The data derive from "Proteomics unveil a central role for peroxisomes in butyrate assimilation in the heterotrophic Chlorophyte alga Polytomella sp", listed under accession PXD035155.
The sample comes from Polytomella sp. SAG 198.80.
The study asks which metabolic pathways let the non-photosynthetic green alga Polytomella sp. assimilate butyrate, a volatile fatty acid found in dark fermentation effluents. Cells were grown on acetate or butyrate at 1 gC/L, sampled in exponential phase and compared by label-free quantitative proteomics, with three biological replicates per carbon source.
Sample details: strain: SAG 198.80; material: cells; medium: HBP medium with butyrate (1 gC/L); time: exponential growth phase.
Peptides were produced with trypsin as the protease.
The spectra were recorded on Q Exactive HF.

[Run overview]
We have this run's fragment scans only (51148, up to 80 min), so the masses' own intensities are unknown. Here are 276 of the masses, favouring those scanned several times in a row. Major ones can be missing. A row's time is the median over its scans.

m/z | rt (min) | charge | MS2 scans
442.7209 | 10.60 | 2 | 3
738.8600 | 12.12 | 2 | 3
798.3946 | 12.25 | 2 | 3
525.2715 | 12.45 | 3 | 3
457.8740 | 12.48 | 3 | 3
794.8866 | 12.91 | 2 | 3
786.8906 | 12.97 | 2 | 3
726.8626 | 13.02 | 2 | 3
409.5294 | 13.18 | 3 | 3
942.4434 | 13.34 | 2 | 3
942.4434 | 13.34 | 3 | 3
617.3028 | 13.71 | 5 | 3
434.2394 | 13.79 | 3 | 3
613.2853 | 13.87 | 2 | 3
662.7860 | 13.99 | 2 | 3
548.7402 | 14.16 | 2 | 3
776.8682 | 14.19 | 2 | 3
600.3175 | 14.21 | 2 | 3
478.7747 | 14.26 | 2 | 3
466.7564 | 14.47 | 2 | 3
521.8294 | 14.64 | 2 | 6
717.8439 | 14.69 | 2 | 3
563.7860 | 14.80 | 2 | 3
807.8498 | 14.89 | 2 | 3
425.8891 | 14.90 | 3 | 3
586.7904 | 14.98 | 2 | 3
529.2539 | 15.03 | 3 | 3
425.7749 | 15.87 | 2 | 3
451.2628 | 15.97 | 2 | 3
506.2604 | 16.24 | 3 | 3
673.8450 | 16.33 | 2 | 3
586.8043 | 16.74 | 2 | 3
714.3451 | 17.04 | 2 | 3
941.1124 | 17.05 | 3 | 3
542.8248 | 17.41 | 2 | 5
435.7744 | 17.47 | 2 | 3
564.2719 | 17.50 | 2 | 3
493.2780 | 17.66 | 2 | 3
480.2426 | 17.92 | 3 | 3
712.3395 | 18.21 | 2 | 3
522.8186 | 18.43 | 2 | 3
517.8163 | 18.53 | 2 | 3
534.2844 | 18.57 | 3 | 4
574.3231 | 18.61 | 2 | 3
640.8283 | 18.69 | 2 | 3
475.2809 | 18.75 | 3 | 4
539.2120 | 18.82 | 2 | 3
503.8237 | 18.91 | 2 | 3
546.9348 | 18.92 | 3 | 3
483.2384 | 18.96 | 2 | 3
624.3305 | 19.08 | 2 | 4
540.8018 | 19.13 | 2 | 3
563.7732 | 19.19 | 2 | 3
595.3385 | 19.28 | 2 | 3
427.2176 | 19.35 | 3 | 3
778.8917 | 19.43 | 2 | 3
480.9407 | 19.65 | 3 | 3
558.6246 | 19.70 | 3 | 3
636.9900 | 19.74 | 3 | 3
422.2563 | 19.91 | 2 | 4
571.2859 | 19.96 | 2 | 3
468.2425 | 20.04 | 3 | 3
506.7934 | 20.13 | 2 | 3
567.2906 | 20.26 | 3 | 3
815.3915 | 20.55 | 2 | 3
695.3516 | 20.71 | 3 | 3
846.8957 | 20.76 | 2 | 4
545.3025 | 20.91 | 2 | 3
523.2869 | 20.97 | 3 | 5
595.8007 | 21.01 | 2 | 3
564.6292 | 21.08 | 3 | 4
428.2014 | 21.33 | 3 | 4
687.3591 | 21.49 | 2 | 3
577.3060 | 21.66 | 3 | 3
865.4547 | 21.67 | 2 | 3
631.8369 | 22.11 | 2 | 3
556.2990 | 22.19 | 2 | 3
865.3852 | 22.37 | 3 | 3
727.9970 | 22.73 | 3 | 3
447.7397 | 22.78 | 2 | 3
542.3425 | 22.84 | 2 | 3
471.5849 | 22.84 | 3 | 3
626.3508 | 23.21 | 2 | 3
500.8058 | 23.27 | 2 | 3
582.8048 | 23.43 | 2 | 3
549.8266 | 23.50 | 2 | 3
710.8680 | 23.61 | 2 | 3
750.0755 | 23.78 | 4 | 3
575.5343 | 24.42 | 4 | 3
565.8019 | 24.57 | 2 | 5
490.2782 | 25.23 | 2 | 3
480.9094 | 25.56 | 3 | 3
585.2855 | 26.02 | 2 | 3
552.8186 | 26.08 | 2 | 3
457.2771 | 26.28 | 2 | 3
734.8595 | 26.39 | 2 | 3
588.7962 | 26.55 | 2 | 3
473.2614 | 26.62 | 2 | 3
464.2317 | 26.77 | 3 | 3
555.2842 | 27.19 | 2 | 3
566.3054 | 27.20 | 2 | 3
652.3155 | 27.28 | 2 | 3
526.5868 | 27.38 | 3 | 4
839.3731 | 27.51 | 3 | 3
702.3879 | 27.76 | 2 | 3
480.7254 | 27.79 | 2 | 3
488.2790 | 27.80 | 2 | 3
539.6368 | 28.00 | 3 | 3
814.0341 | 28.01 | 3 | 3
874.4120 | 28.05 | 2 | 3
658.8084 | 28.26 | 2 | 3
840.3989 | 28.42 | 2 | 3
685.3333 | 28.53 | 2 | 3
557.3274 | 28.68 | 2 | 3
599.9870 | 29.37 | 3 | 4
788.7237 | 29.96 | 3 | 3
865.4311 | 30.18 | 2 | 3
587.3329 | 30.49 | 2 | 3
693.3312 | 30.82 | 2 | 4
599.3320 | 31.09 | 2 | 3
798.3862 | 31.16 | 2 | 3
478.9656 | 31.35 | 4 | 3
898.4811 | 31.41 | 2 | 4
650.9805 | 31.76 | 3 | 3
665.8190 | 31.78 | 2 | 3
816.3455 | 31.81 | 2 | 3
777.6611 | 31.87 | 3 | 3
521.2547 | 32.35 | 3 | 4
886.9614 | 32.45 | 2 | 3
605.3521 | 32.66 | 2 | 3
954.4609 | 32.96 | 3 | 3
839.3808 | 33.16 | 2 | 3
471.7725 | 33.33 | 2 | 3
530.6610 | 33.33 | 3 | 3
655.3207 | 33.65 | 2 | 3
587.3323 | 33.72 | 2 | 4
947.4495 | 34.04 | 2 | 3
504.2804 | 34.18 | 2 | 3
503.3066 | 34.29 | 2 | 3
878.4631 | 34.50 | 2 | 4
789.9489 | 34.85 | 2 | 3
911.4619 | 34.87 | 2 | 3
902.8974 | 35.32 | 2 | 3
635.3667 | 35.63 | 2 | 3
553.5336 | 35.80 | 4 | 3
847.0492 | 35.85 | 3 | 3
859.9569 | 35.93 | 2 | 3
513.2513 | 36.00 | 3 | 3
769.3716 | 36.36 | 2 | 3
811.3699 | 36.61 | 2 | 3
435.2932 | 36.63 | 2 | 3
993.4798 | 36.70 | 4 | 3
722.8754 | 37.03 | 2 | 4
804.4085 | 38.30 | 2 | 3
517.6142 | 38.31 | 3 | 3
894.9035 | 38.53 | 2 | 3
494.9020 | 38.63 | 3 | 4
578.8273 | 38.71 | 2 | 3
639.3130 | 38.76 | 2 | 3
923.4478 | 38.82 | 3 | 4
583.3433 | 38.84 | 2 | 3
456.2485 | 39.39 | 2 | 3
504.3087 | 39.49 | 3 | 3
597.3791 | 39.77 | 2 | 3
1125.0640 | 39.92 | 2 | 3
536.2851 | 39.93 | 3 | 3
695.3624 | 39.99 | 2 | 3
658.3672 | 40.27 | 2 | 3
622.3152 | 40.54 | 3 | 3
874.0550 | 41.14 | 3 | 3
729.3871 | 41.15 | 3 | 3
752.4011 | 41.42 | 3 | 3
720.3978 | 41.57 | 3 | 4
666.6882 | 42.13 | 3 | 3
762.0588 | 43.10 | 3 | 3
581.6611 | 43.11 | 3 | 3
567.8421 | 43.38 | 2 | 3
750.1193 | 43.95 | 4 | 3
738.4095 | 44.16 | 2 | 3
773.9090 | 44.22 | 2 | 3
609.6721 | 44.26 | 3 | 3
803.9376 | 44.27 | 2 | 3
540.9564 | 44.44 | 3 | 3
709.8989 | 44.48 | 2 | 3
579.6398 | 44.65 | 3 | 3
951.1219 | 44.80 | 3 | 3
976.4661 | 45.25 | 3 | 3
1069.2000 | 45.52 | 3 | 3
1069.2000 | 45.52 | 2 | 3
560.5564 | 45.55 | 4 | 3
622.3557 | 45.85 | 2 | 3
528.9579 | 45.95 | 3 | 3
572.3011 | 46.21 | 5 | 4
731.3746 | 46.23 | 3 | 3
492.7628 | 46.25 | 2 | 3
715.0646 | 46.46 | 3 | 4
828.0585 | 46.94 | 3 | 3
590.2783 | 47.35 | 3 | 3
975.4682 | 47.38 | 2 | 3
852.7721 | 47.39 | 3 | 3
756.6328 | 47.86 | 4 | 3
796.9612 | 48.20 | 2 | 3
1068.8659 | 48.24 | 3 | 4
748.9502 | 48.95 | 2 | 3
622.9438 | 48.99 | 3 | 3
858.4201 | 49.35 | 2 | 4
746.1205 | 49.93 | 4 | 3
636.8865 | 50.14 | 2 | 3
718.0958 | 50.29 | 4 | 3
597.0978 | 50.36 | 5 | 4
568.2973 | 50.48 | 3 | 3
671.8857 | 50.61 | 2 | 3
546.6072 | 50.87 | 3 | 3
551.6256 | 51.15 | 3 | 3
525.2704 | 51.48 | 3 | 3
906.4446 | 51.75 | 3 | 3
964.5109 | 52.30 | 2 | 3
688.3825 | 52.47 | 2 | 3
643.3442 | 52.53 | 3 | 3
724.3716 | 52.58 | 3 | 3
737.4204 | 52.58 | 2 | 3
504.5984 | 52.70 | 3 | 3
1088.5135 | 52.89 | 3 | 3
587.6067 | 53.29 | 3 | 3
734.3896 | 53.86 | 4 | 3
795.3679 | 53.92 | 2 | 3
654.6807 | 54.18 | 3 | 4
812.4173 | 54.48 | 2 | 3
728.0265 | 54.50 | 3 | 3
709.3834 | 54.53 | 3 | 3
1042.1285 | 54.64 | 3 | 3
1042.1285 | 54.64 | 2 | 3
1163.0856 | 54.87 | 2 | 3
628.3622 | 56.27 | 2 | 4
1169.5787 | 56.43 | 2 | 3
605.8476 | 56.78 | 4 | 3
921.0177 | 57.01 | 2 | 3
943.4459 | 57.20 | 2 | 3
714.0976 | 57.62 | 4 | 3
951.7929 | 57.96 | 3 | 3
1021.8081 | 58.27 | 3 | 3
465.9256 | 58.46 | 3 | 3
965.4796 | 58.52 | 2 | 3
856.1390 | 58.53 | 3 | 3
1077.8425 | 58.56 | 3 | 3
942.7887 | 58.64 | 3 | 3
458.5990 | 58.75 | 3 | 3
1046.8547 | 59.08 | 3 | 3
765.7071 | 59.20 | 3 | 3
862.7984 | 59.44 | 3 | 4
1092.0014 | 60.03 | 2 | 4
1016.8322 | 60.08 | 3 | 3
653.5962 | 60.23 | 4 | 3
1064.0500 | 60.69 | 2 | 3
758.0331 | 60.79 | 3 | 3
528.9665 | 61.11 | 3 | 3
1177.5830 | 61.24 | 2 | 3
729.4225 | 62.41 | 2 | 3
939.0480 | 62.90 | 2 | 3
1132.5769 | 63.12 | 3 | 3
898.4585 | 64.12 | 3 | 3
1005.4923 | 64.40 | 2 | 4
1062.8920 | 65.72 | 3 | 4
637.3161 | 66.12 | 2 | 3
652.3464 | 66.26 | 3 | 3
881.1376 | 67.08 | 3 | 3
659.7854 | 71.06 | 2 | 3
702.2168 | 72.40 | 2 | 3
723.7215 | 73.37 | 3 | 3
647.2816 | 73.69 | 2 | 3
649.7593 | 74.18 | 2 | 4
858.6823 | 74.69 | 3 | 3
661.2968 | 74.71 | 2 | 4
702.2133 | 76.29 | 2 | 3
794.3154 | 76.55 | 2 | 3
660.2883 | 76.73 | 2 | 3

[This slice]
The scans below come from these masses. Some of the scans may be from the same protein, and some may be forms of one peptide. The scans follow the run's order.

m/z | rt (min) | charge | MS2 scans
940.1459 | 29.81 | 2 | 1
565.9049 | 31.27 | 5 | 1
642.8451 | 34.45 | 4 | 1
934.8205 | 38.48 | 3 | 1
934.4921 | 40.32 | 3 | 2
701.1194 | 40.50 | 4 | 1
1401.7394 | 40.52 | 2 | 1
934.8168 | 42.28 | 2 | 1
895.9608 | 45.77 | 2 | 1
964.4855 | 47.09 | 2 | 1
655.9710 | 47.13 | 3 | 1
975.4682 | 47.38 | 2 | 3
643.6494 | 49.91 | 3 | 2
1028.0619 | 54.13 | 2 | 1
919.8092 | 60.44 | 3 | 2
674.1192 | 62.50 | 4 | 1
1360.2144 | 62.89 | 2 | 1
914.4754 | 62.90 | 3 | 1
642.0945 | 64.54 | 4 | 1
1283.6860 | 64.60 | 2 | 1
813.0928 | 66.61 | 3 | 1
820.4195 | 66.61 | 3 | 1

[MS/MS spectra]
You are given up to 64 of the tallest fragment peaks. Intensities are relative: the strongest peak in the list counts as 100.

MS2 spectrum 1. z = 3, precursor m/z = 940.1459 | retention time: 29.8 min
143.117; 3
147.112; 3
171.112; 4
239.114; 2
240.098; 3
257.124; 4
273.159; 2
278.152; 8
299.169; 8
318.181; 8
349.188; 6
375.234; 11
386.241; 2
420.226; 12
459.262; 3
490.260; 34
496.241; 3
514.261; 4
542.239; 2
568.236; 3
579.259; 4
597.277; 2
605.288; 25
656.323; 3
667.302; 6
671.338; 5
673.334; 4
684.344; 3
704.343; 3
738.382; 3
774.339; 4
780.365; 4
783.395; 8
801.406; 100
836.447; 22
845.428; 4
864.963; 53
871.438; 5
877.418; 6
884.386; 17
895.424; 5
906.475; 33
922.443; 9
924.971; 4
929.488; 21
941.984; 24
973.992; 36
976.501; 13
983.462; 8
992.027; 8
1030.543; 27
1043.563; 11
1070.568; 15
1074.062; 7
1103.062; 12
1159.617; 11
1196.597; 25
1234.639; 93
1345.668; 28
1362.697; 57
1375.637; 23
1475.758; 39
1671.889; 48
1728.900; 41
Fragment assignments:
  143.117 a2+
  171.112 b2+
  257.124 QQ internal
  299.169 b3+
  375.234 y3+
  490.260 y4+
  496.241 b5-H2O+
  514.261 b5+
  605.288 y5+
  673.334 y12-NH3++
  704.343 y6+
  738.382 y13++
  783.395 y7-H2O+
  801.406 y7+
  836.447 y15++
  864.963 y16++
  929.488 y8+
  973.992 y18++
  1030.543 y9+
  1074.062 y20++
  1159.617 y10-H2O+
  1196.597 y23++
  1234.639 y11+
  1345.668 y12-NH3+
  1362.697 y12+
  1475.758 y13+
  1671.889 y15+
  1728.900 y16+
Top hit: AVQQSTGTVAM[+15.9949]GPVIQGFTKPVN[+0.9840]DLSR (confidence 0.99)

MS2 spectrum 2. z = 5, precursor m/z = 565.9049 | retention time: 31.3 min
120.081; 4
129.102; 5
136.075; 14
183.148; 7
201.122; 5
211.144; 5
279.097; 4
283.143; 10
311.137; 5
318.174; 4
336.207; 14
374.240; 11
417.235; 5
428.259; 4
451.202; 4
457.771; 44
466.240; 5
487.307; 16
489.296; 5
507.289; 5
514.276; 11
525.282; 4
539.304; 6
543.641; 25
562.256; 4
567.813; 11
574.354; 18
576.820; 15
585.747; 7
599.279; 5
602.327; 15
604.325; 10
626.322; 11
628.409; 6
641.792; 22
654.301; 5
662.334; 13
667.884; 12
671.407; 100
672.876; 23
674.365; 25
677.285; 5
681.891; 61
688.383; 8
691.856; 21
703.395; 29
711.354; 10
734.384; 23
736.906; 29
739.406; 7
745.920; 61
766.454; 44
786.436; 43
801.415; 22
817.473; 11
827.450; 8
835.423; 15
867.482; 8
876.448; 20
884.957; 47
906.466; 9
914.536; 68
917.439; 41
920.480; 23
Fragment assignments:
  129.102 y1-H2O+
  136.075 imm(Y)
  183.148 PL-CO internal
  201.122 SI internal
  211.144 PL internal
  279.097 YD internal
  336.207 y7++
  374.240 y4+
  417.235 b11+++
  539.304 b9-H2O++
  567.813 b10-H2O++
  574.354 y6+
  576.820 b10++
  626.322 b5+
  671.407 y7+
  672.876 b12-H2O++
  681.891 b12++
  736.906 b13-H2O++
  739.406 b6+
  745.920 b13++
  786.436 y8+
  827.450 b14++
  876.448 b15-NH3++
  884.957 b15++
  920.480 b16++
Top hit: EKRPDIKVEGPLQYDASIDPSIAGVK (confidence 0.99)

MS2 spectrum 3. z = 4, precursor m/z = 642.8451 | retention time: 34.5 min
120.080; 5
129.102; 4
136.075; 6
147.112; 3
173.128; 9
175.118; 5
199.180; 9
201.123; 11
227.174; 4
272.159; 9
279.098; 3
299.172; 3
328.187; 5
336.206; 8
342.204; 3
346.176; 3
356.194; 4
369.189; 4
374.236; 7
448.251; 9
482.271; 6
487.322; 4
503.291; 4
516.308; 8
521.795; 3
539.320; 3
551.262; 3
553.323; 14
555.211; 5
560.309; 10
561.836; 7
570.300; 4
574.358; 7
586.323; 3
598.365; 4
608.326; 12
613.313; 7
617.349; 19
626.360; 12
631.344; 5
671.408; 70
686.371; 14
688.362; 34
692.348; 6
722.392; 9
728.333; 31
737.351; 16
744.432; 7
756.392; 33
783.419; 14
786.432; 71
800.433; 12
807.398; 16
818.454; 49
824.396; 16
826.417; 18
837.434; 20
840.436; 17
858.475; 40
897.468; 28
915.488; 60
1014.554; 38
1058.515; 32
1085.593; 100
Against scan 2, the neutral mass is about 257.14 Da lighter. Shared peaks include that scan's y4+, y6+, y7+, y7++ and y8+. Moved by the same mass, divided by the ion's charge: that scan's b5+ to 369.189 (b3+ here), b6+ to 482.271 (b4+ here), b10++ to 448.251 (b8++ here), b12++ to 553.323 (b10++ here), b13++ to 617.349 (b11++ here).
Fragment assignments:
  129.102 y1-H2O+
  136.075 imm(Y)
  147.112 y1+
  272.159 ASI internal
  299.172 b8+++
  336.206 y7++
  369.189 b3+
  374.236 y4+
  448.251 b8++
  482.271 b4+
  487.322 y5+
  553.323 b10++
  574.358 y6+
  617.349 b11++
  671.408 y7+
  756.392 b13++
  786.432 y8+
  826.417 b15-H2O++
  837.434 y16++
Top hit: RPDIKVEGPLQYDASIDPSIAGVK (confidence 0.99)

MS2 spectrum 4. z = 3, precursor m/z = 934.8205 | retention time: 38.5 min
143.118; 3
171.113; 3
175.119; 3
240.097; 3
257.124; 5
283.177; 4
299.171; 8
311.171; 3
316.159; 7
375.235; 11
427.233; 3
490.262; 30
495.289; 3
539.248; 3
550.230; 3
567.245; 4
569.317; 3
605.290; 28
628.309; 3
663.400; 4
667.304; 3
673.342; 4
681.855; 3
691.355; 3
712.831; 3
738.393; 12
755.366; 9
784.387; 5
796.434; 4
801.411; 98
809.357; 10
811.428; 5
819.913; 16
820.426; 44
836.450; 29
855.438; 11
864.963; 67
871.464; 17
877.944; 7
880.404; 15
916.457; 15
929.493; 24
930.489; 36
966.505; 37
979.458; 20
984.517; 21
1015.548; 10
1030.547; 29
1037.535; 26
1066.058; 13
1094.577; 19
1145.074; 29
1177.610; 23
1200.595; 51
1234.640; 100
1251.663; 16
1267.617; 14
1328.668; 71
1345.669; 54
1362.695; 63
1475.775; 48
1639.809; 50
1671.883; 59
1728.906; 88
Relative to scan 1, the neutral mass is about 15.98 Da lighter. Recurring here: scan 1's y11+, y12+, y13+, y13++, y15+, y15++, y16+ and y16++. Shifted by that mass, divided by the ion's charge: scan 1's y20++ to 1066.058.
Fragment assignments:
  143.118 a2+
  171.113 b2+
  175.119 y1+
  257.124 QQ internal
  299.171 b3+
  375.235 y3+
  427.233 b4+
  490.262 y4+
  495.289 PVIQG internal
  605.290 y5+
  673.342 y12-NH3++
  681.855 y12++
  738.393 y13++
  755.366 b8-H2O+
  784.387 y7-NH3+
  801.411 y7+
  836.450 y15++
  864.963 y16++
  929.493 y8+
  930.489 y17++
  1015.548 y19++
  1030.547 y9+
  1066.058 y20++
  1094.577 y21++
  1177.610 y10+
  1234.640 y11+
  1345.669 y12-NH3+
  1362.695 y12+
  1475.775 y13+
  1671.883 y15+
  1728.906 y16+
Top hit: AVQQSTGTVAMGPVIQGFTKPVN[+0.9840]DLSR (confidence 0.99)

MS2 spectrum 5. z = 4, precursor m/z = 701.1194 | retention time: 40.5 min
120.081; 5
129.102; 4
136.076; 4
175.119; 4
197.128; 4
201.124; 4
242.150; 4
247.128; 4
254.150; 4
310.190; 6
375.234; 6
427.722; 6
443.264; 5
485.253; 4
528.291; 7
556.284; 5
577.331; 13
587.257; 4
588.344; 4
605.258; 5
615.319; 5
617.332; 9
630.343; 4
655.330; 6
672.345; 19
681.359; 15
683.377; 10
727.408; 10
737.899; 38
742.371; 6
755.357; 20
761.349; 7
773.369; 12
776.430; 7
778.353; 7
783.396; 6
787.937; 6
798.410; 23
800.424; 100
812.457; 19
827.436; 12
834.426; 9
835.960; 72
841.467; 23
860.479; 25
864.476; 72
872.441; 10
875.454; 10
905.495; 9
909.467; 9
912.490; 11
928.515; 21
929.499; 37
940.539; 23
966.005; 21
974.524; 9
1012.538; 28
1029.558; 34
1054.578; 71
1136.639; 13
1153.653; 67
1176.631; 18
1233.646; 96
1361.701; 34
Relative to scan 4, this peptide measures about 0.99 Da lighter. Shared peaks include scan 4's y1+ and y3+. Shifted by that mass: scan 4's y7+ to 800.424, y8+ to 928.515, y9+ to 1029.558, y10+ to 1176.631, y11+ to 1233.646.
Fragment assignments:
  120.081 imm(F)
  175.119 y1+
  197.128 PV internal
  201.124 TV internal
  242.150 IQ internal
  254.150 GPV internal
  375.234 y3+
  615.319 b6+
  617.332 y11++
  672.345 y12-H2O++
  681.359 y12++
  737.899 y13++
  755.357 b8-H2O+
  773.369 b8+
  783.396 y7-NH3+
  800.424 y7+
  827.436 y15-NH3++
  835.960 y15++
  864.476 y16++
  872.441 b9+
  928.515 y8+
  1012.538 y9-NH3+
  1029.558 y9+
  1176.631 y10+
  1233.646 y11+
  1361.701 y12+
Top hit: AVQQSTGTVAMGPVIQGFTKPVNDLSR (confidence 0.99)

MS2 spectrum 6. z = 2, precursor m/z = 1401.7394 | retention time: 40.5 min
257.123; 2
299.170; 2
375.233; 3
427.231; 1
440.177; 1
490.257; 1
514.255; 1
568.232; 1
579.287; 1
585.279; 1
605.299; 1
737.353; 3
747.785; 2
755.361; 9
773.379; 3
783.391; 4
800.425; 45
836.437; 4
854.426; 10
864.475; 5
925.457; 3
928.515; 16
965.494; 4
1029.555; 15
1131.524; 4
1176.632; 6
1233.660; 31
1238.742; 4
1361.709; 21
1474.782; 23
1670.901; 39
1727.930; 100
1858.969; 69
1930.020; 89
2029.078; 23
Fragment assignments:
  257.123 QQ internal
  299.170 b3+
  375.233 y3+
  427.231 b4+
  490.257 y4+
  514.255 b5+
  755.361 b8-H2O+
  773.379 b8+
  783.391 y7-NH3+
  800.425 y7+
  854.426 b9-H2O+
  864.475 y16++
  925.457 b10-H2O+
  928.515 y8+
  965.494 y18++
  1029.555 y9+
  1131.524 b12+
  1176.632 y10+
  1233.660 y11+
  1361.709 y12+
  1474.782 y13+
  1670.901 y15+
  1727.930 y16+
  1858.969 y17+
  1930.020 y18+
  2029.078 y19+
Top hit: AVQQSTGTVAMGPVIQGFTKPVNDLSR isolated at M+1 (confidence 0.99)

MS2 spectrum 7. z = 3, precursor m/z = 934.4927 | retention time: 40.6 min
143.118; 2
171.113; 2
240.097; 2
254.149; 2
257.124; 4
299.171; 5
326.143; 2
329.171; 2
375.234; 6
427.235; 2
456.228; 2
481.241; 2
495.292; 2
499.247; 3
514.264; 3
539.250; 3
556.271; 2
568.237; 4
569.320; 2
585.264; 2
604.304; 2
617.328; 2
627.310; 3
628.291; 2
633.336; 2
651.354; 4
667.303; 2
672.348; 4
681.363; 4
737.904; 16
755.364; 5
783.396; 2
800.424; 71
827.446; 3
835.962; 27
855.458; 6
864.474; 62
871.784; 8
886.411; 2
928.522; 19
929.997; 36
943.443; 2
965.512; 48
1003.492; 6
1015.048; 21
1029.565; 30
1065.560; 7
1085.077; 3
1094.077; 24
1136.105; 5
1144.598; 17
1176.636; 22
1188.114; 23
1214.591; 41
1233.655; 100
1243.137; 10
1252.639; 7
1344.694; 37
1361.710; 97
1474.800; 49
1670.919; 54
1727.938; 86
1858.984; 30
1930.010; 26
Same neutral mass as scan 5, at another charge and at about the same time. The peaks in common include that scan's y10+, y11+, y11++, y12+, y12++, y13++, y15++ and y16++.
Fragment assignments:
  143.118 a2+
  171.113 b2+
  254.149 GPV internal
  257.124 QQ internal
  299.171 b3+
  375.234 y3+
  427.235 b4+
  495.292 PVIQG internal
  514.264 b5+
  604.304 y5+
  617.328 y11++
  672.348 y12-H2O++
  681.363 y12++
  737.904 y13++
  755.364 b8-H2O+
  783.396 y7-NH3+
  800.424 y7+
  827.446 y15-NH3++
  835.962 y15++
  864.474 y16++
  928.522 y8+
  929.997 y17++
  965.512 y18++
  1015.048 y19++
  1029.565 y9+
  1065.560 y20++
  1085.077 y21-H2O++
  1094.077 y21++
  1144.598 y22++
  1176.636 y10+
  1188.114 y23++
  1233.655 y11+
  1243.137 y24-H2O++
  1344.694 y12-NH3+
  1361.710 y12+
  1474.800 y13+
  1670.919 y15+
  1727.938 y16+
  1858.984 y17+
  1930.010 y18+
Top hit: AVQQSTGTVAMGPVIQGFTKPVNDLSR (confidence 0.99)

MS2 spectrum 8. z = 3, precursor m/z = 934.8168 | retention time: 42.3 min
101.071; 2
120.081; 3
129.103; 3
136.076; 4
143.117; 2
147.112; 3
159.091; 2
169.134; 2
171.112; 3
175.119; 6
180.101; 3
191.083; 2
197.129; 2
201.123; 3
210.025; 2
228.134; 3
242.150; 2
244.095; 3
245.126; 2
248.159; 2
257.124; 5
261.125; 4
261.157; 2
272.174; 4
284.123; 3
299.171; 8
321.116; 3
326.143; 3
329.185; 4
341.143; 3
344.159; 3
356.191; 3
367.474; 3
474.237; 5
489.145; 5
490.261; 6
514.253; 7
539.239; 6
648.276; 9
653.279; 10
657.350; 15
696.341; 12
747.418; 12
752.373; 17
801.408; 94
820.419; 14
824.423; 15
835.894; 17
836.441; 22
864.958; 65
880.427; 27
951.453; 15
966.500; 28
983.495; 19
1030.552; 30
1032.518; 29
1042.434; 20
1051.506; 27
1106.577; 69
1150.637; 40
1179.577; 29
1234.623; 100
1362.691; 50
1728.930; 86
Same precursor as scan 4, but 4 min later. Recurring here: scan 4's y4+, y7+, y9+, y11+, y12+, y15++, y16+ and y16++.
Fragment assignments:
  101.071 imm(Q)
  120.081 imm(F)
  143.117 a2+
  169.134 PV-CO internal
  171.112 b2+
  175.119 y1+
  197.129 PV internal
  201.123 TV internal
  228.134 VQ internal
  242.150 IQ internal
  245.126 y2-NH3+
  257.124 QQ internal
  299.171 b3+
  356.191 VQQ internal
  490.261 y4+
  514.253 b5+
  801.408 y7+
  836.441 y15++
  864.958 y16++
  1030.552 y9+
  1234.623 y11+
  1362.691 y12+
  1728.930 y16+
Top hit: AVQQSTGTVAMGPVIQGFTKPVN[+0.9840]DLSR (confidence 0.85)

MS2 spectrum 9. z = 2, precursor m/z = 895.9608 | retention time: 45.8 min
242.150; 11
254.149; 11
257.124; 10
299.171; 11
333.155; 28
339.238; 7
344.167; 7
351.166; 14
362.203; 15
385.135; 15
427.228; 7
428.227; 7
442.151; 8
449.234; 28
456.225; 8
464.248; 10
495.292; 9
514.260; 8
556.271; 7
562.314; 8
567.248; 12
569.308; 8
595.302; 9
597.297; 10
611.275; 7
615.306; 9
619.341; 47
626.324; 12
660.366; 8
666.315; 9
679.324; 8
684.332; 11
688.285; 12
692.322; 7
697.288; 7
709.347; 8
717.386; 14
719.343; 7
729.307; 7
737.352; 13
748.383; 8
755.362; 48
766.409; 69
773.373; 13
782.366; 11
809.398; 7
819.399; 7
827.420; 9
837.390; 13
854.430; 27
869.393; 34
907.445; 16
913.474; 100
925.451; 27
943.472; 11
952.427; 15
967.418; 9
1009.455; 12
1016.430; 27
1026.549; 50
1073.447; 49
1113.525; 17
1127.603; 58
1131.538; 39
Against scan 5, this peptide measures about 1010.54 Da lighter. Shared peaks include scan 5's b6+ and b8+. Shifted by that mass: scan 5's y12+ to 351.166 (y3+ here).
Fragment assignments:
  254.149 GPV internal
  299.171 b3+
  333.155 y3-H2O+
  351.166 y3+
  427.228 b4+
  464.248 y4+
  495.292 PVIQG internal
  514.260 b5+
  597.297 b6-H2O+
  615.306 b6+
  660.366 y6+
  717.386 y7+
  755.362 b8-H2O+
  773.373 b8+
  854.430 b9-H2O+
  943.472 b10+
  1113.525 b12-H2O+
  1131.538 b12+
Top hit: AVQQSTGTVAMGPVIQGF (confidence 0.99)

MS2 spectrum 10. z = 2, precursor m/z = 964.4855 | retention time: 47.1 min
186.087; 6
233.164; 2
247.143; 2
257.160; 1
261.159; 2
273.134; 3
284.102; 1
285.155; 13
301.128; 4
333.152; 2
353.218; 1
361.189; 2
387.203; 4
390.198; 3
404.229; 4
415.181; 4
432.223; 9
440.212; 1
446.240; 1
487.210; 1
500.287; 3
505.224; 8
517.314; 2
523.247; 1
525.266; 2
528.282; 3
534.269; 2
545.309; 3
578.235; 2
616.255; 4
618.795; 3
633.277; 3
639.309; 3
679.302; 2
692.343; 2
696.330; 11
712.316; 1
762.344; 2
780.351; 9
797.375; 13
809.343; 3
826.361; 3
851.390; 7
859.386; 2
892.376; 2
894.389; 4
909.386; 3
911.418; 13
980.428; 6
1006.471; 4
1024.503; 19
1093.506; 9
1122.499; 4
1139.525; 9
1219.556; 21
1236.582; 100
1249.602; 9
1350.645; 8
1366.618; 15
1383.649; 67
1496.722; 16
Fragment assignments:
  186.087 b2+
  233.164 FI-CO internal
  247.143 VF internal
  257.160 a3+
  261.159 FI internal
  285.155 b3+
  361.189 NVF internal
  404.229 a4+
  432.223 b4+
  440.212 PDLN internal
  517.314 a5+
  525.266 y4+
  528.282 b5-NH3+
  545.309 b5+
  618.795 y11++
  639.309 y5+
  679.302 y6-NH3+
  696.330 y6+
  780.351 y7-NH3+
  797.375 y7+
  894.389 y8-NH3+
  911.418 y8+
  1024.503 y9+
  1122.499 y10-NH3+
  1139.525 y10+
  1219.556 y11-NH3+
  1236.582 y11+
  1366.618 y12-NH3+
  1383.649 y12+
  1496.722 y13+
Top hit: ANVFIFPDLNTGNNTYK (confidence 0.99)

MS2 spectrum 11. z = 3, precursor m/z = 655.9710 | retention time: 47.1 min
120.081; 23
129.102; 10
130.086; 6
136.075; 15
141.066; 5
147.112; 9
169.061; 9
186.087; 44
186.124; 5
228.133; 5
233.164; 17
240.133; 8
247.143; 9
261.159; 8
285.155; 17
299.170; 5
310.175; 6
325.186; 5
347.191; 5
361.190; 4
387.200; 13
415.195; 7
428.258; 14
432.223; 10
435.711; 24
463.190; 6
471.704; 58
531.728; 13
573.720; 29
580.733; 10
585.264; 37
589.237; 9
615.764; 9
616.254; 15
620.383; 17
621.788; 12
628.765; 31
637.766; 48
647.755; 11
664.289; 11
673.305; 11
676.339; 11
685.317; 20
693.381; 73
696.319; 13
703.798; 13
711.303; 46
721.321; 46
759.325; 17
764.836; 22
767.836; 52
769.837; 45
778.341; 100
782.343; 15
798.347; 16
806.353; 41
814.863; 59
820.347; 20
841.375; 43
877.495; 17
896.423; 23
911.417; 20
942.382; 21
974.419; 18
Relative to scan 10, this peptide measures about 37.93 Da heavier. The peaks in common include scan 10's b2+, b3+, b4+, y6+ and y8+. Shifted by that mass, divided by the ion's charge: that scan's y11++ to 637.766.
Fragment assignments:
  120.081 imm(F)
  129.102 y1-H2O+
  130.086 y1-NH3+
  136.075 imm(Y)
  147.112 y1+
  169.061 b2-NH3+
  186.087 b2+
  285.155 b3+
  310.175 y2+
  415.195 b4-NH3+
  432.223 b4+
  580.733 y10-NH3++
  589.237 y10++
  628.765 y11-H2O++
  637.766 y11++
  696.319 y6+
  711.303 y12++
  759.325 y13-NH3++
  767.836 y13++
  841.375 y14++
  911.417 y8+
Top hit: ANVFIFPDLNTGNNTYK + a calcium ion in place of two protons (+37.947 Da) (site open) (confidence 0.90)

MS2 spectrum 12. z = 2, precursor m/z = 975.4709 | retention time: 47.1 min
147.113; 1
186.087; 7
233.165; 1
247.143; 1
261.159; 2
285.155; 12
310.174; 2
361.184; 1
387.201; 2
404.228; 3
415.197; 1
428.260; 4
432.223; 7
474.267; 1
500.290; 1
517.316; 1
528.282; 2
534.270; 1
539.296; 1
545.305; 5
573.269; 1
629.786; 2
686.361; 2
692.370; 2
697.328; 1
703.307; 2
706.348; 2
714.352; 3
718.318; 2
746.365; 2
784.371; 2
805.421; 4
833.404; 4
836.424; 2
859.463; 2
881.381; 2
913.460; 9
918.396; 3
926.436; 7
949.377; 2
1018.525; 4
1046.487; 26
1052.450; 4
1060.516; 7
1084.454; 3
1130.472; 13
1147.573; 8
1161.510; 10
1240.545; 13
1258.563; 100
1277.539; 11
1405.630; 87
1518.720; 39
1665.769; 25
Relative to scan 10, the neutral mass is about 21.97 Da heavier. Shared peaks include that scan's b2+, b3+, b4+ and b5+. Shifted by that mass, divided by the ion's charge: scan 10's y10+ to 1161.510, y11+ to 1258.563, y11++ to 629.786, y12+ to 1405.630, y13+ to 1518.720.
Fragment assignments:
  147.113 y1+
  186.087 b2+
  233.165 FI-CO internal
  247.143 VF internal
  261.159 FI internal
  285.155 b3+
  310.174 y2+
  361.184 NVF internal
  404.228 a4+
  415.197 b4-NH3+
  432.223 b4+
  474.267 NVFI internal
  528.282 b5-NH3+
  545.305 b5+
  629.786 y11++
  692.370 b6+
  926.436 b8+
  1161.510 y10+
  1240.545 y11-H2O+
  1258.563 y11+
  1405.630 y12+
  1518.720 y13+
Top hit: ANVFIFPDLNTGNNTYK and a sodium ion in place of a proton (+21.982 Da), position not fixed by the fragments (confidence 0.90)

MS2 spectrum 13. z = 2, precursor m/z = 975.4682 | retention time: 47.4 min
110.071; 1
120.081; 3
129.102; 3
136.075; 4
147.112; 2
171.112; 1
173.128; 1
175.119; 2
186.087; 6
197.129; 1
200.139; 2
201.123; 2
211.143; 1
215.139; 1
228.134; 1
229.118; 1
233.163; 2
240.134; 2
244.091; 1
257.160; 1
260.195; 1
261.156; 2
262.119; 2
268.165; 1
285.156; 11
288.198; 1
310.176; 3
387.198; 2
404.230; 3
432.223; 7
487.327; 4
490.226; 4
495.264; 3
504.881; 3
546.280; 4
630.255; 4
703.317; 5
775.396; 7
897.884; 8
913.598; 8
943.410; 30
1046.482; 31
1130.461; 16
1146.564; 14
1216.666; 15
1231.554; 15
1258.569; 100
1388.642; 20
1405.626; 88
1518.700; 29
Fragment assignments:
  120.081 imm(F)
  129.102 y1-H2O+
  136.075 imm(Y)
  147.112 y1+
  186.087 b2+
  200.139 LN-CO internal
  228.134 LN internal
  257.160 a3+
  285.156 b3+
  310.176 y2+
  404.230 a4+
  432.223 b4+
  703.317 y12++
  1258.569 y11+
  1405.626 y12+
  1518.700 y13+
Top hit: ANVFIFPDLNTGNNTYK + a sodium ion in place of a proton (+21.982 Da) (site open) (confidence 0.40)

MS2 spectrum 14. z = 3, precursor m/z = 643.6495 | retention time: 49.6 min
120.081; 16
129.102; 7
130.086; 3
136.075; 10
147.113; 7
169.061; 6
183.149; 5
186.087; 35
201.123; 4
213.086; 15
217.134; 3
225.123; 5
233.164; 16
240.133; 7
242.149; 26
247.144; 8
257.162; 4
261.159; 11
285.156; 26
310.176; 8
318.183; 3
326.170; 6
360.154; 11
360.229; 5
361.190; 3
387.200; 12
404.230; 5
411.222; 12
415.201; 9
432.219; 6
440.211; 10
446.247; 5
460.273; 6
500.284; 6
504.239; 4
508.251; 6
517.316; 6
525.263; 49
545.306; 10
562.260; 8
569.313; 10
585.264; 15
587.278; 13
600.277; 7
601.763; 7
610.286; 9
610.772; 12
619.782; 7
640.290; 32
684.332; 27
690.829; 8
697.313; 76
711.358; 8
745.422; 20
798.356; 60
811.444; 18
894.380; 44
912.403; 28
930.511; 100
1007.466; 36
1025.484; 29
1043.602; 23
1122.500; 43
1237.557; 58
Compared with scan 10, this peptide measures about 0.97 Da heavier. Recurring here: scan 10's b2+, b3+, b4+, b5+ and y4+. Shifted by that mass: that scan's y5+ to 640.290, y6+ to 697.313, y7+ to 798.356, y8+ to 912.403, y9+ to 1025.484.
Fragment assignments:
  120.081 imm(F)
  129.102 y1-H2O+
  130.086 y1-NH3+
  136.075 imm(Y)
  147.113 y1+
  169.061 b2-NH3+
  186.087 b2+
  213.086 PD internal
  233.164 FI-CO internal
  247.144 VF internal
  257.162 a3+
  261.159 FI internal
  285.156 b3+
  310.176 y2+
  326.170 PDL internal
  360.154 FPD internal
  360.229 VFI internal
  404.230 a4+
  411.222 y3+
  415.201 b4-NH3+
  432.219 b4+
  440.211 PDLN internal
  504.239 y9-H2O++
  525.263 y4+
  545.306 b5+
  610.286 y11-H2O++
  610.772 y11-NH3++
  640.290 y5+
  697.313 y6+
  798.356 y7+
  894.380 y8-H2O+
  912.403 y8+
  1007.466 y9-H2O+
  1025.484 y9+
  1122.500 y10-H2O+
  1237.557 y11+
Top hit: ANVFIFPDLNTGN[+0.9840]NTYK (confidence 0.90); alternatively ANVFIFPDLNTGNN[+0.9840]TYK (confidence 0.05)
The fragments leave the site open.

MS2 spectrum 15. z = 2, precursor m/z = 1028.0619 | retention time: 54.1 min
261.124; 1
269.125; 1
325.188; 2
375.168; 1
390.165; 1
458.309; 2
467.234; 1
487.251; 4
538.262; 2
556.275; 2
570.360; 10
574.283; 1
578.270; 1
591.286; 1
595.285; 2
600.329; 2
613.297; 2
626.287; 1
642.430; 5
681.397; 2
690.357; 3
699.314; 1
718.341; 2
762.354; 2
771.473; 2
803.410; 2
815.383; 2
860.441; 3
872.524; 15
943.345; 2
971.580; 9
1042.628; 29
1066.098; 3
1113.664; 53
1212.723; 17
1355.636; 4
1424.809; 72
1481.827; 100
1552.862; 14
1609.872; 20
Fragment assignments:
  458.309 y4+
  556.275 b7-H2O+
  574.283 b7+
  613.297 b8-H2O+
  642.430 y6+
  771.473 y7+
  872.524 y8+
  971.580 y9+
  1042.628 y10+
  1113.664 y11+
  1212.723 y12+
  1424.809 y14+
  1481.827 y15+
  1552.862 y16+
  1609.872 y17+
Top hit: STLGSGAGPDVAAVTEAIAIVR (confidence 0.99)

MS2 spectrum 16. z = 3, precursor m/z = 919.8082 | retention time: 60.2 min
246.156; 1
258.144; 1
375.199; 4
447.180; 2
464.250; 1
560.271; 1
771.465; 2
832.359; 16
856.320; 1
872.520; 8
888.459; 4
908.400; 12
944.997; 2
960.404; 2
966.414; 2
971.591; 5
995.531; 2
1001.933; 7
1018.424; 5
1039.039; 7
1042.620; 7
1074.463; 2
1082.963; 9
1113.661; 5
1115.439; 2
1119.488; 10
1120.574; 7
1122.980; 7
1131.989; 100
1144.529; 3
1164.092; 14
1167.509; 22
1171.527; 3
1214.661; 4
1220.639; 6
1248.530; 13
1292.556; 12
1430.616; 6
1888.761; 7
Fragment assignments:
  258.144 LGS internal
  771.465 y7+
  872.520 y8+
  888.459 y19++
  944.997 y20++
  971.591 y9+
  995.531 y21++
  1039.039 y22++
  1042.620 y10+
  1113.661 y11+
  1120.574 y23++
  1164.092 y24++
  1220.639 y25++
Top hit: VAM[+15.9949]LSYSTLGSGAGPDVAAVTEAIAIVR + a sodium ion in place of a proton (+21.982 Da) (site open) (confidence 0.40)

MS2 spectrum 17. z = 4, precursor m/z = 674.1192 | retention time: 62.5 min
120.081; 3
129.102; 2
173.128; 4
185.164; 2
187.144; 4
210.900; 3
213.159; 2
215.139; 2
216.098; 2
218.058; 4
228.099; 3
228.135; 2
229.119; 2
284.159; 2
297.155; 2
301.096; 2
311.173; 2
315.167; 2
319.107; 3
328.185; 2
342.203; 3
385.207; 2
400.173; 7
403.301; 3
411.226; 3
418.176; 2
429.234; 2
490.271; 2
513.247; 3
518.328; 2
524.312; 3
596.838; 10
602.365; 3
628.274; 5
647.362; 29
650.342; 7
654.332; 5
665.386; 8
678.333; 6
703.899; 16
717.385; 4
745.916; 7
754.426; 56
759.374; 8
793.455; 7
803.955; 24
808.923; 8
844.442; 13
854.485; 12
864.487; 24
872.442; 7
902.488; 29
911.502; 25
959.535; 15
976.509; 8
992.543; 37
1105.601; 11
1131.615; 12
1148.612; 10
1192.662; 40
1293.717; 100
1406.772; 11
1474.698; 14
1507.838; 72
Fragment assignments:
  120.081 imm(F)
  129.102 y1-H2O+
  185.164 VL-CO internal
  187.144 TI-CO internal
  213.159 VL internal
  215.139 TI internal
  216.098 NT internal
  218.058 b2+
  228.135 IN internal
  229.119 LD internal
  297.155 NTV-H2O internal
  301.096 b3-H2O+
  315.167 NTV internal
  319.107 b3+
  328.185 VLD internal
  342.203 LDI internal
  403.301 y3+
  418.176 b4+
  429.234 TVLD internal
  513.247 b5-H2O+
  518.328 y4+
  596.838 y10++
  628.274 b6-H2O+
  647.362 y11++
  665.386 y5+
  703.899 y12++
  745.916 y13-NH3++
  754.426 y13++
  759.374 b7+
  793.455 y6+
  803.955 y14++
  854.485 y15++
  864.487 y7+
  872.442 b8+
  902.488 y16-H2O++
  911.502 y16++
  959.535 y17-NH3++
  992.543 y8+
  1192.662 y10+
  1293.717 y11+
  1406.772 y12+
  1507.838 y13+
Top hit: GC[+57.0215]TVLDIINTVTITSIQAQFDKKK (confidence 0.99)

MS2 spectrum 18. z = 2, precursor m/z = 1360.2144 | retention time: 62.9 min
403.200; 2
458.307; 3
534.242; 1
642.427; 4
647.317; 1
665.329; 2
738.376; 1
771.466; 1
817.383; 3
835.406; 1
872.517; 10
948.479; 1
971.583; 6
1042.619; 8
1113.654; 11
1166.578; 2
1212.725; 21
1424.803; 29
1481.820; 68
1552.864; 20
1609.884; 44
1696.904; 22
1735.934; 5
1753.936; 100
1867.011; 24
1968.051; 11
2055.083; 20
Compared with scan 15, the neutral mass is about 664.31 Da heavier. The peaks in common include scan 15's y9+, y10+, y11+, y12+, y14+, y15+, y16+ and y17+.
Fragment assignments:
  403.200 AMLS internal
  458.307 y4+
  642.427 y6+
  647.317 b6-H2O+
  665.329 b6+
  771.466 y7+
  835.406 b8-H2O+
  872.517 y8+
  948.479 b9-H2O+
  971.583 y9+
  1042.619 y10+
  1113.654 y11+
  1212.725 y12+
  1424.803 y14+
  1481.820 y15+
  1552.864 y16+
  1609.884 y17+
  1696.904 y18+
  1735.934 y19-H2O+
  1753.936 y19+
  1867.011 y20+
  1968.051 y21+
  2055.083 y22+
Top hit: VAMLSYSTLGSGAGPDVAAVTEAIAIVR (confidence 0.99)

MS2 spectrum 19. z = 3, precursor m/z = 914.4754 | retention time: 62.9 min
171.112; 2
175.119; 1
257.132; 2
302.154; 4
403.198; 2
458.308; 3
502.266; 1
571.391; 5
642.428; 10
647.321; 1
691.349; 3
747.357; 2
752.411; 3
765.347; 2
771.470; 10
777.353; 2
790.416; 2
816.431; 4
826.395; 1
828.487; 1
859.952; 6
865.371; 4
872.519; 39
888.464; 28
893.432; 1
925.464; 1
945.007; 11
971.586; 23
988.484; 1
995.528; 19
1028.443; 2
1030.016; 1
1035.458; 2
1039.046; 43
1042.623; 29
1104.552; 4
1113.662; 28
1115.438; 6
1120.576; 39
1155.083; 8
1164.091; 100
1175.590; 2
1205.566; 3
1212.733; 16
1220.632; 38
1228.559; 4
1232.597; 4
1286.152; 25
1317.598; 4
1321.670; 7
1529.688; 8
Compared with scan 18, the neutral mass is about 21.99 Da heavier. The peaks in common include scan 18's y4+, y6+, y7+, y8+, y9+, y10+, y11+ and y12+.
Fragment assignments:
  171.112 b2+
  175.119 y1+
  302.154 b3+
  403.198 AMLS internal
  458.308 y4+
  502.266 b5+
  571.391 y5+
  642.428 y6+
  647.321 b6-H2O+
  752.411 y15++
  771.470 y7+
  816.431 y17++
  859.952 y18++
  872.519 y8+
  888.464 y19++
  945.007 y20++
  971.586 y9+
  995.528 y21++
  1039.046 y22++
  1042.623 y10+
  1113.662 y11+
  1120.576 y23++
  1155.083 y24-H2O++
  1164.091 y24++
  1212.733 y12+
  1220.632 y25++
  1286.152 y26++
  1321.670 y27++
  1529.688 b16+
Top hit: VAMLSYSTLGSGAGPDVAAVTEAIAIVR plus a sodium ion in place of a proton (+21.982 Da), site not determined (confidence 0.90)

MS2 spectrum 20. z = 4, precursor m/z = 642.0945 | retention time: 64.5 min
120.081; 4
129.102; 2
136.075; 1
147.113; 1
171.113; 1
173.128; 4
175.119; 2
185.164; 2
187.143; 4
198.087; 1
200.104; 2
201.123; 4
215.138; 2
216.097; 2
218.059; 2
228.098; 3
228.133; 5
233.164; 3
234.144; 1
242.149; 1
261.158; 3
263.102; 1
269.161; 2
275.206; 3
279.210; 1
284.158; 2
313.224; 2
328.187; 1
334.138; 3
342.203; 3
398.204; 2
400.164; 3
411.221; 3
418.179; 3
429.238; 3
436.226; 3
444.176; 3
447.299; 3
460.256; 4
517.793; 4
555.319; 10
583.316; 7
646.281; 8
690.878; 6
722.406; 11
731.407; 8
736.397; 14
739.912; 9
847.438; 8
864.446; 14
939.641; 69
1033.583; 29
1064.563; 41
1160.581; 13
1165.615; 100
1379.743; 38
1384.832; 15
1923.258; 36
Compared with scan 17, the neutral mass is about 128.10 Da lighter. Recurring here: that scan's b2+ and b4+. Shifted by that mass: scan 17's y3+ to 275.206 (y2+ here), y7+ to 736.397 (y6+ here), y8+ to 864.446 (y7+ here), y10+ to 1064.563 (y9+ here), y11+ to 1165.615 (y10+ here).
Fragment assignments:
  120.081 imm(F)
  129.102 y1-H2O+
  147.113 y1+
  173.128 TV-CO internal
  187.143 TI-CO internal
  198.087 NT-H2O internal
  200.104 QA internal
  201.123 TV internal
  215.138 TI internal
  216.097 NT internal
  218.059 b2+
  228.133 IN internal
  242.149 IQ internal
  263.102 FD internal
  275.206 y2+
  328.187 VLD internal
  342.203 LDI internal
  400.164 b4-H2O+
  418.179 b4+
  583.316 y10++
  646.281 b6+
  731.407 y13-NH3++
  736.397 y6+
  739.912 y13++
  847.438 y7-NH3+
  864.446 y7+
  1064.563 y9+
  1165.615 y10+
  1379.743 y12+
Top hit: GC[+57.0215]TVLDIINTVTITSIQAQFDKK (confidence 0.99)

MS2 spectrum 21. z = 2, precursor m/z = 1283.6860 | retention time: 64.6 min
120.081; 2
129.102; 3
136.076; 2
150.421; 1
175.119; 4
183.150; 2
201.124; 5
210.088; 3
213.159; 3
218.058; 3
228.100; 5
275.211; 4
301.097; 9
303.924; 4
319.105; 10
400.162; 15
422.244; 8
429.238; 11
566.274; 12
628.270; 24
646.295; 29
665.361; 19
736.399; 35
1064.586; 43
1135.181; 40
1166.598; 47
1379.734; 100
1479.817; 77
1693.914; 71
Fragment assignments:
  120.081 imm(F)
  129.102 y1-H2O+
  201.124 TV internal
  213.159 VL internal
  218.058 b2+
  275.211 y2+
  301.097 b3-H2O+
  319.105 b3+
  400.162 b4-H2O+
  429.238 TVLD internal
  628.270 b6-H2O+
  646.295 b6+
  665.361 y5+
  736.399 y6+
  1064.586 y9+
  1379.734 y12+
  1693.914 y15+
Top hit: GC[+57.0215]TVLDIINTVTITSIQAQFDKK isolated at M+1 (confidence 0.90)

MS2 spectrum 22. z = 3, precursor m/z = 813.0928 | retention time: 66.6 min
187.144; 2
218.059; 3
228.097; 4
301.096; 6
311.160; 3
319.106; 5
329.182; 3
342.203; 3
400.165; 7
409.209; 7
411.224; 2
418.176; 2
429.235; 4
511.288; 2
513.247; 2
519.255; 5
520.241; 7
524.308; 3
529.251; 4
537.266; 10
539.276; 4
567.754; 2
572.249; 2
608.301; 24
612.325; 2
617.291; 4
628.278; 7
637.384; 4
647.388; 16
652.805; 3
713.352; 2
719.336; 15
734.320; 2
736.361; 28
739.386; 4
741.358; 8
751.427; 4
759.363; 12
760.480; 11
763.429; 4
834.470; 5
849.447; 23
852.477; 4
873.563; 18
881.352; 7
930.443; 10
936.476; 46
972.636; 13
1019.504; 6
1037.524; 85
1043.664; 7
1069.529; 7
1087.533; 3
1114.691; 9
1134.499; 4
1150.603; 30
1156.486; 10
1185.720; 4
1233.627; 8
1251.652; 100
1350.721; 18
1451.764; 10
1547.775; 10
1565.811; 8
Compared with scan 20, the neutral mass is about 128.09 Da lighter. The peaks in common include that scan's b2+ and b4+. Moved by the same mass: scan 20's y6+ to 608.301 (y5+ here), y7+ to 736.361 (y6+ here), y9+ to 936.476 (y8+ here), y10+ to 1037.524 (y9+ here), y12+ to 1251.652 (y11+ here).
Fragment assignments:
  218.059 b2+
  301.096 b3-H2O+
  319.106 b3+
  329.182 INT internal
  342.203 LDI internal
  400.165 b4-H2O+
  409.209 y3+
  418.176 b4+
  429.235 TVLD internal
  513.247 b5-H2O+
  519.255 y4-H2O+
  520.241 y4-NH3+
  537.266 y4+
  608.301 y5+
  628.278 b6-H2O+
  719.336 y6-NH3+
  736.361 y6+
  741.358 b7-H2O+
  759.363 b7+
  849.447 y7+
  936.476 y8+
  1019.504 y9-H2O+
  1037.524 y9+
  1069.529 b10-H2O+
  1087.533 b10+
  1150.603 y10+
  1251.652 y11+
  1350.721 y12+
  1451.764 y13+
  1565.811 y14+
Top hit: GC[+57.0215]TVLDIINTVTITSIQAQFDK (confidence 0.99)

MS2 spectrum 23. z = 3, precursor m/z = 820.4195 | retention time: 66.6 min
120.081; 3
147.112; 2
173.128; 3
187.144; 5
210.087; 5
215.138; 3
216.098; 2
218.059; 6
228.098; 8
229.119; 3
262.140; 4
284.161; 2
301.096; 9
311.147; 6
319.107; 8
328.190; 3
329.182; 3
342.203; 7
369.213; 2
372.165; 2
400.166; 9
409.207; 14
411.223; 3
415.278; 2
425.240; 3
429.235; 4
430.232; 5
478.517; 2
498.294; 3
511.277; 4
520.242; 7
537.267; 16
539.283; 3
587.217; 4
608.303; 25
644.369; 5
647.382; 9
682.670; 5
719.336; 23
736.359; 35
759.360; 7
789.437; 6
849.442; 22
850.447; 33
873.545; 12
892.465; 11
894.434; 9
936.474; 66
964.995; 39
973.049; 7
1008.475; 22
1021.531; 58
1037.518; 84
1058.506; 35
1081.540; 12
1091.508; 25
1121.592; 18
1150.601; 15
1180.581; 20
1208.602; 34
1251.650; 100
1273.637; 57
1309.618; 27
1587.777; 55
Relative to scan 22, the neutral mass is about 21.98 Da heavier. Recurring here: that scan's y4+, y5+, y6+, y7+, y8+, y9+, y10+ and y11+.
Fragment assignments:
  120.081 imm(F)
  147.112 y1+
  187.144 TI-CO internal
  215.138 TI internal
  216.098 NT internal
  218.059 b2+
  262.140 y2+
  301.096 b3-H2O+
  319.107 b3+
  329.182 INT internal
  400.166 b4-H2O+
  409.207 y3+
  520.242 y4-NH3+
  537.267 y4+
  608.303 y5+
  719.336 y6-NH3+
  736.359 y6+
  849.442 y7+
  894.434 b8+
  936.474 y8+
  964.995 y17++
  1008.475 b9+
  1021.531 y18++
  1037.518 y9+
  1091.508 b10-H2O+
  1121.592 y20++
  1150.601 y10+
  1208.602 b11+
  1251.650 y11+
Top hit: GC[+57.0215]TVLDIINTVTITSIQAQFDK, carrying a sodium ion in place of a proton (+21.982 Da) at an undetermined site (confidence 0.90)

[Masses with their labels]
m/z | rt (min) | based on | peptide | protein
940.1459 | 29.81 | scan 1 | AVQQSTGTVAM[+15.9949]GPVIQGFTKPVN[+0.9840]DLSR | Phosphate acetyltransferase (A0A7S0VCB8)
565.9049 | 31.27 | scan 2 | EKRPDIKVEGPLQYDASIDPSIAGVK | Phosphate acetyltransferase (A0A7S0VCB8)
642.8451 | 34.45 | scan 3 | RPDIKVEGPLQYDASIDPSIAGVK | Phosphate acetyltransferase (A0A7S0VCB8)
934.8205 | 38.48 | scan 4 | AVQQSTGTVAMGPVIQGFTKPVN[+0.9840]DLSR | Phosphate acetyltransferase (A0A7S0VCB8)
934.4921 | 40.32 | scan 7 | AVQQSTGTVAMGPVIQGFTKPVNDLSR | Phosphate acetyltransferase (A0A7S0VCB8)
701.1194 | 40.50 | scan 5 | AVQQSTGTVAMGPVIQGFTKPVNDLSR | Phosphate acetyltransferase (A0A7S0VCB8)
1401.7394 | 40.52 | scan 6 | AVQQSTGTVAMGPVIQGFTKPVNDLSR isolated at M+1 | Phosphate acetyltransferase (A0A7S0VCB8)
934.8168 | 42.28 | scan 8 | AVQQSTGTVAMGPVIQGFTKPVN[+0.9840]DLSR | Phosphate acetyltransferase (A0A7S0VCB8)
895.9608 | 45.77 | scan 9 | AVQQSTGTVAMGPVIQGF | Phosphate acetyltransferase (A0A7S0VCB8)
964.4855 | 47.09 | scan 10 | ANVFIFPDLNTGNNTYK | Phosphate acetyltransferase (A0A7S0VCB8)
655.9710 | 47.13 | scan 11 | ANVFIFPDLNTGNNTYK and a calcium ion in place of two protons (+37.947 Da), position not fixed by the fragments | Phosphate acetyltransferase (A0A7S0VCB8)
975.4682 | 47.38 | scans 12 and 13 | ANVFIFPDLNTGNNTYK and a sodium ion in place of a proton (+21.982 Da), position not fixed by the fragments | Phosphate acetyltransferase (A0A7S0VCB8)
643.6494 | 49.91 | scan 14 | ANVFIFPDLNTGN[+0.9840]NTYK (site uncertain) | Phosphate acetyltransferase (A0A7S0VCB8)
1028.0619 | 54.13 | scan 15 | STLGSGAGPDVAAVTEAIAIVR | Phosphate acetyltransferase (A0A7S0VCB8)
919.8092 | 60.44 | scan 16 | VAM[+15.9949]LSYSTLGSGAGPDVAAVTEAIAIVR and a sodium ion in place of a proton (+21.982 Da), position not fixed by the fragments (only a guess) | Phosphate acetyltransferase (A0A7S0VCB8), if the peptide is right
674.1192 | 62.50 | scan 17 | GC[+57.0215]TVLDIINTVTITSIQAQFDKKK | Phosphate acetyltransferase (A0A7S0VCB8)
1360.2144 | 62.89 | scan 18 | VAMLSYSTLGSGAGPDVAAVTEAIAIVR | Phosphate acetyltransferase (A0A7S0VCB8)
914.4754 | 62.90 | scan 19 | VAMLSYSTLGSGAGPDVAAVTEAIAIVR, carrying a sodium ion in place of a proton (+21.982 Da) at an undetermined site | Phosphate acetyltransferase (A0A7S0VCB8)
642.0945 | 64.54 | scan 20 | GC[+57.0215]TVLDIINTVTITSIQAQFDKK | Phosphate acetyltransferase (A0A7S0VCB8)
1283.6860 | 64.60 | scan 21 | GC[+57.0215]TVLDIINTVTITSIQAQFDKK isolated at M+1 | Phosphate acetyltransferase (A0A7S0VCB8)
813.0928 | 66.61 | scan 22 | GC[+57.0215]TVLDIINTVTITSIQAQFDK | Phosphate acetyltransferase (A0A7S0VCB8)
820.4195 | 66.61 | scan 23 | GC[+57.0215]TVLDIINTVTITSIQAQFDK and a sodium ion in place of a proton (+21.982 Da), position not fixed by the fragments | Phosphate acetyltransferase (A0A7S0VCB8)

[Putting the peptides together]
- Scans 1, 2, 3, 4, 5, 6, 7, 8, 9, 10, 11, 12, 14, 15, 17, 18, 19, 20, 21, 22 and 23: 10 peptides of Phosphate acetyltransferase (PPAR00522_LOCUS16379, A0A7S0VCB8, Polytomella parva). These scans cover residues 450-503 and 514-581 of its 583 residues. Scans 13 and 16 may belong here too.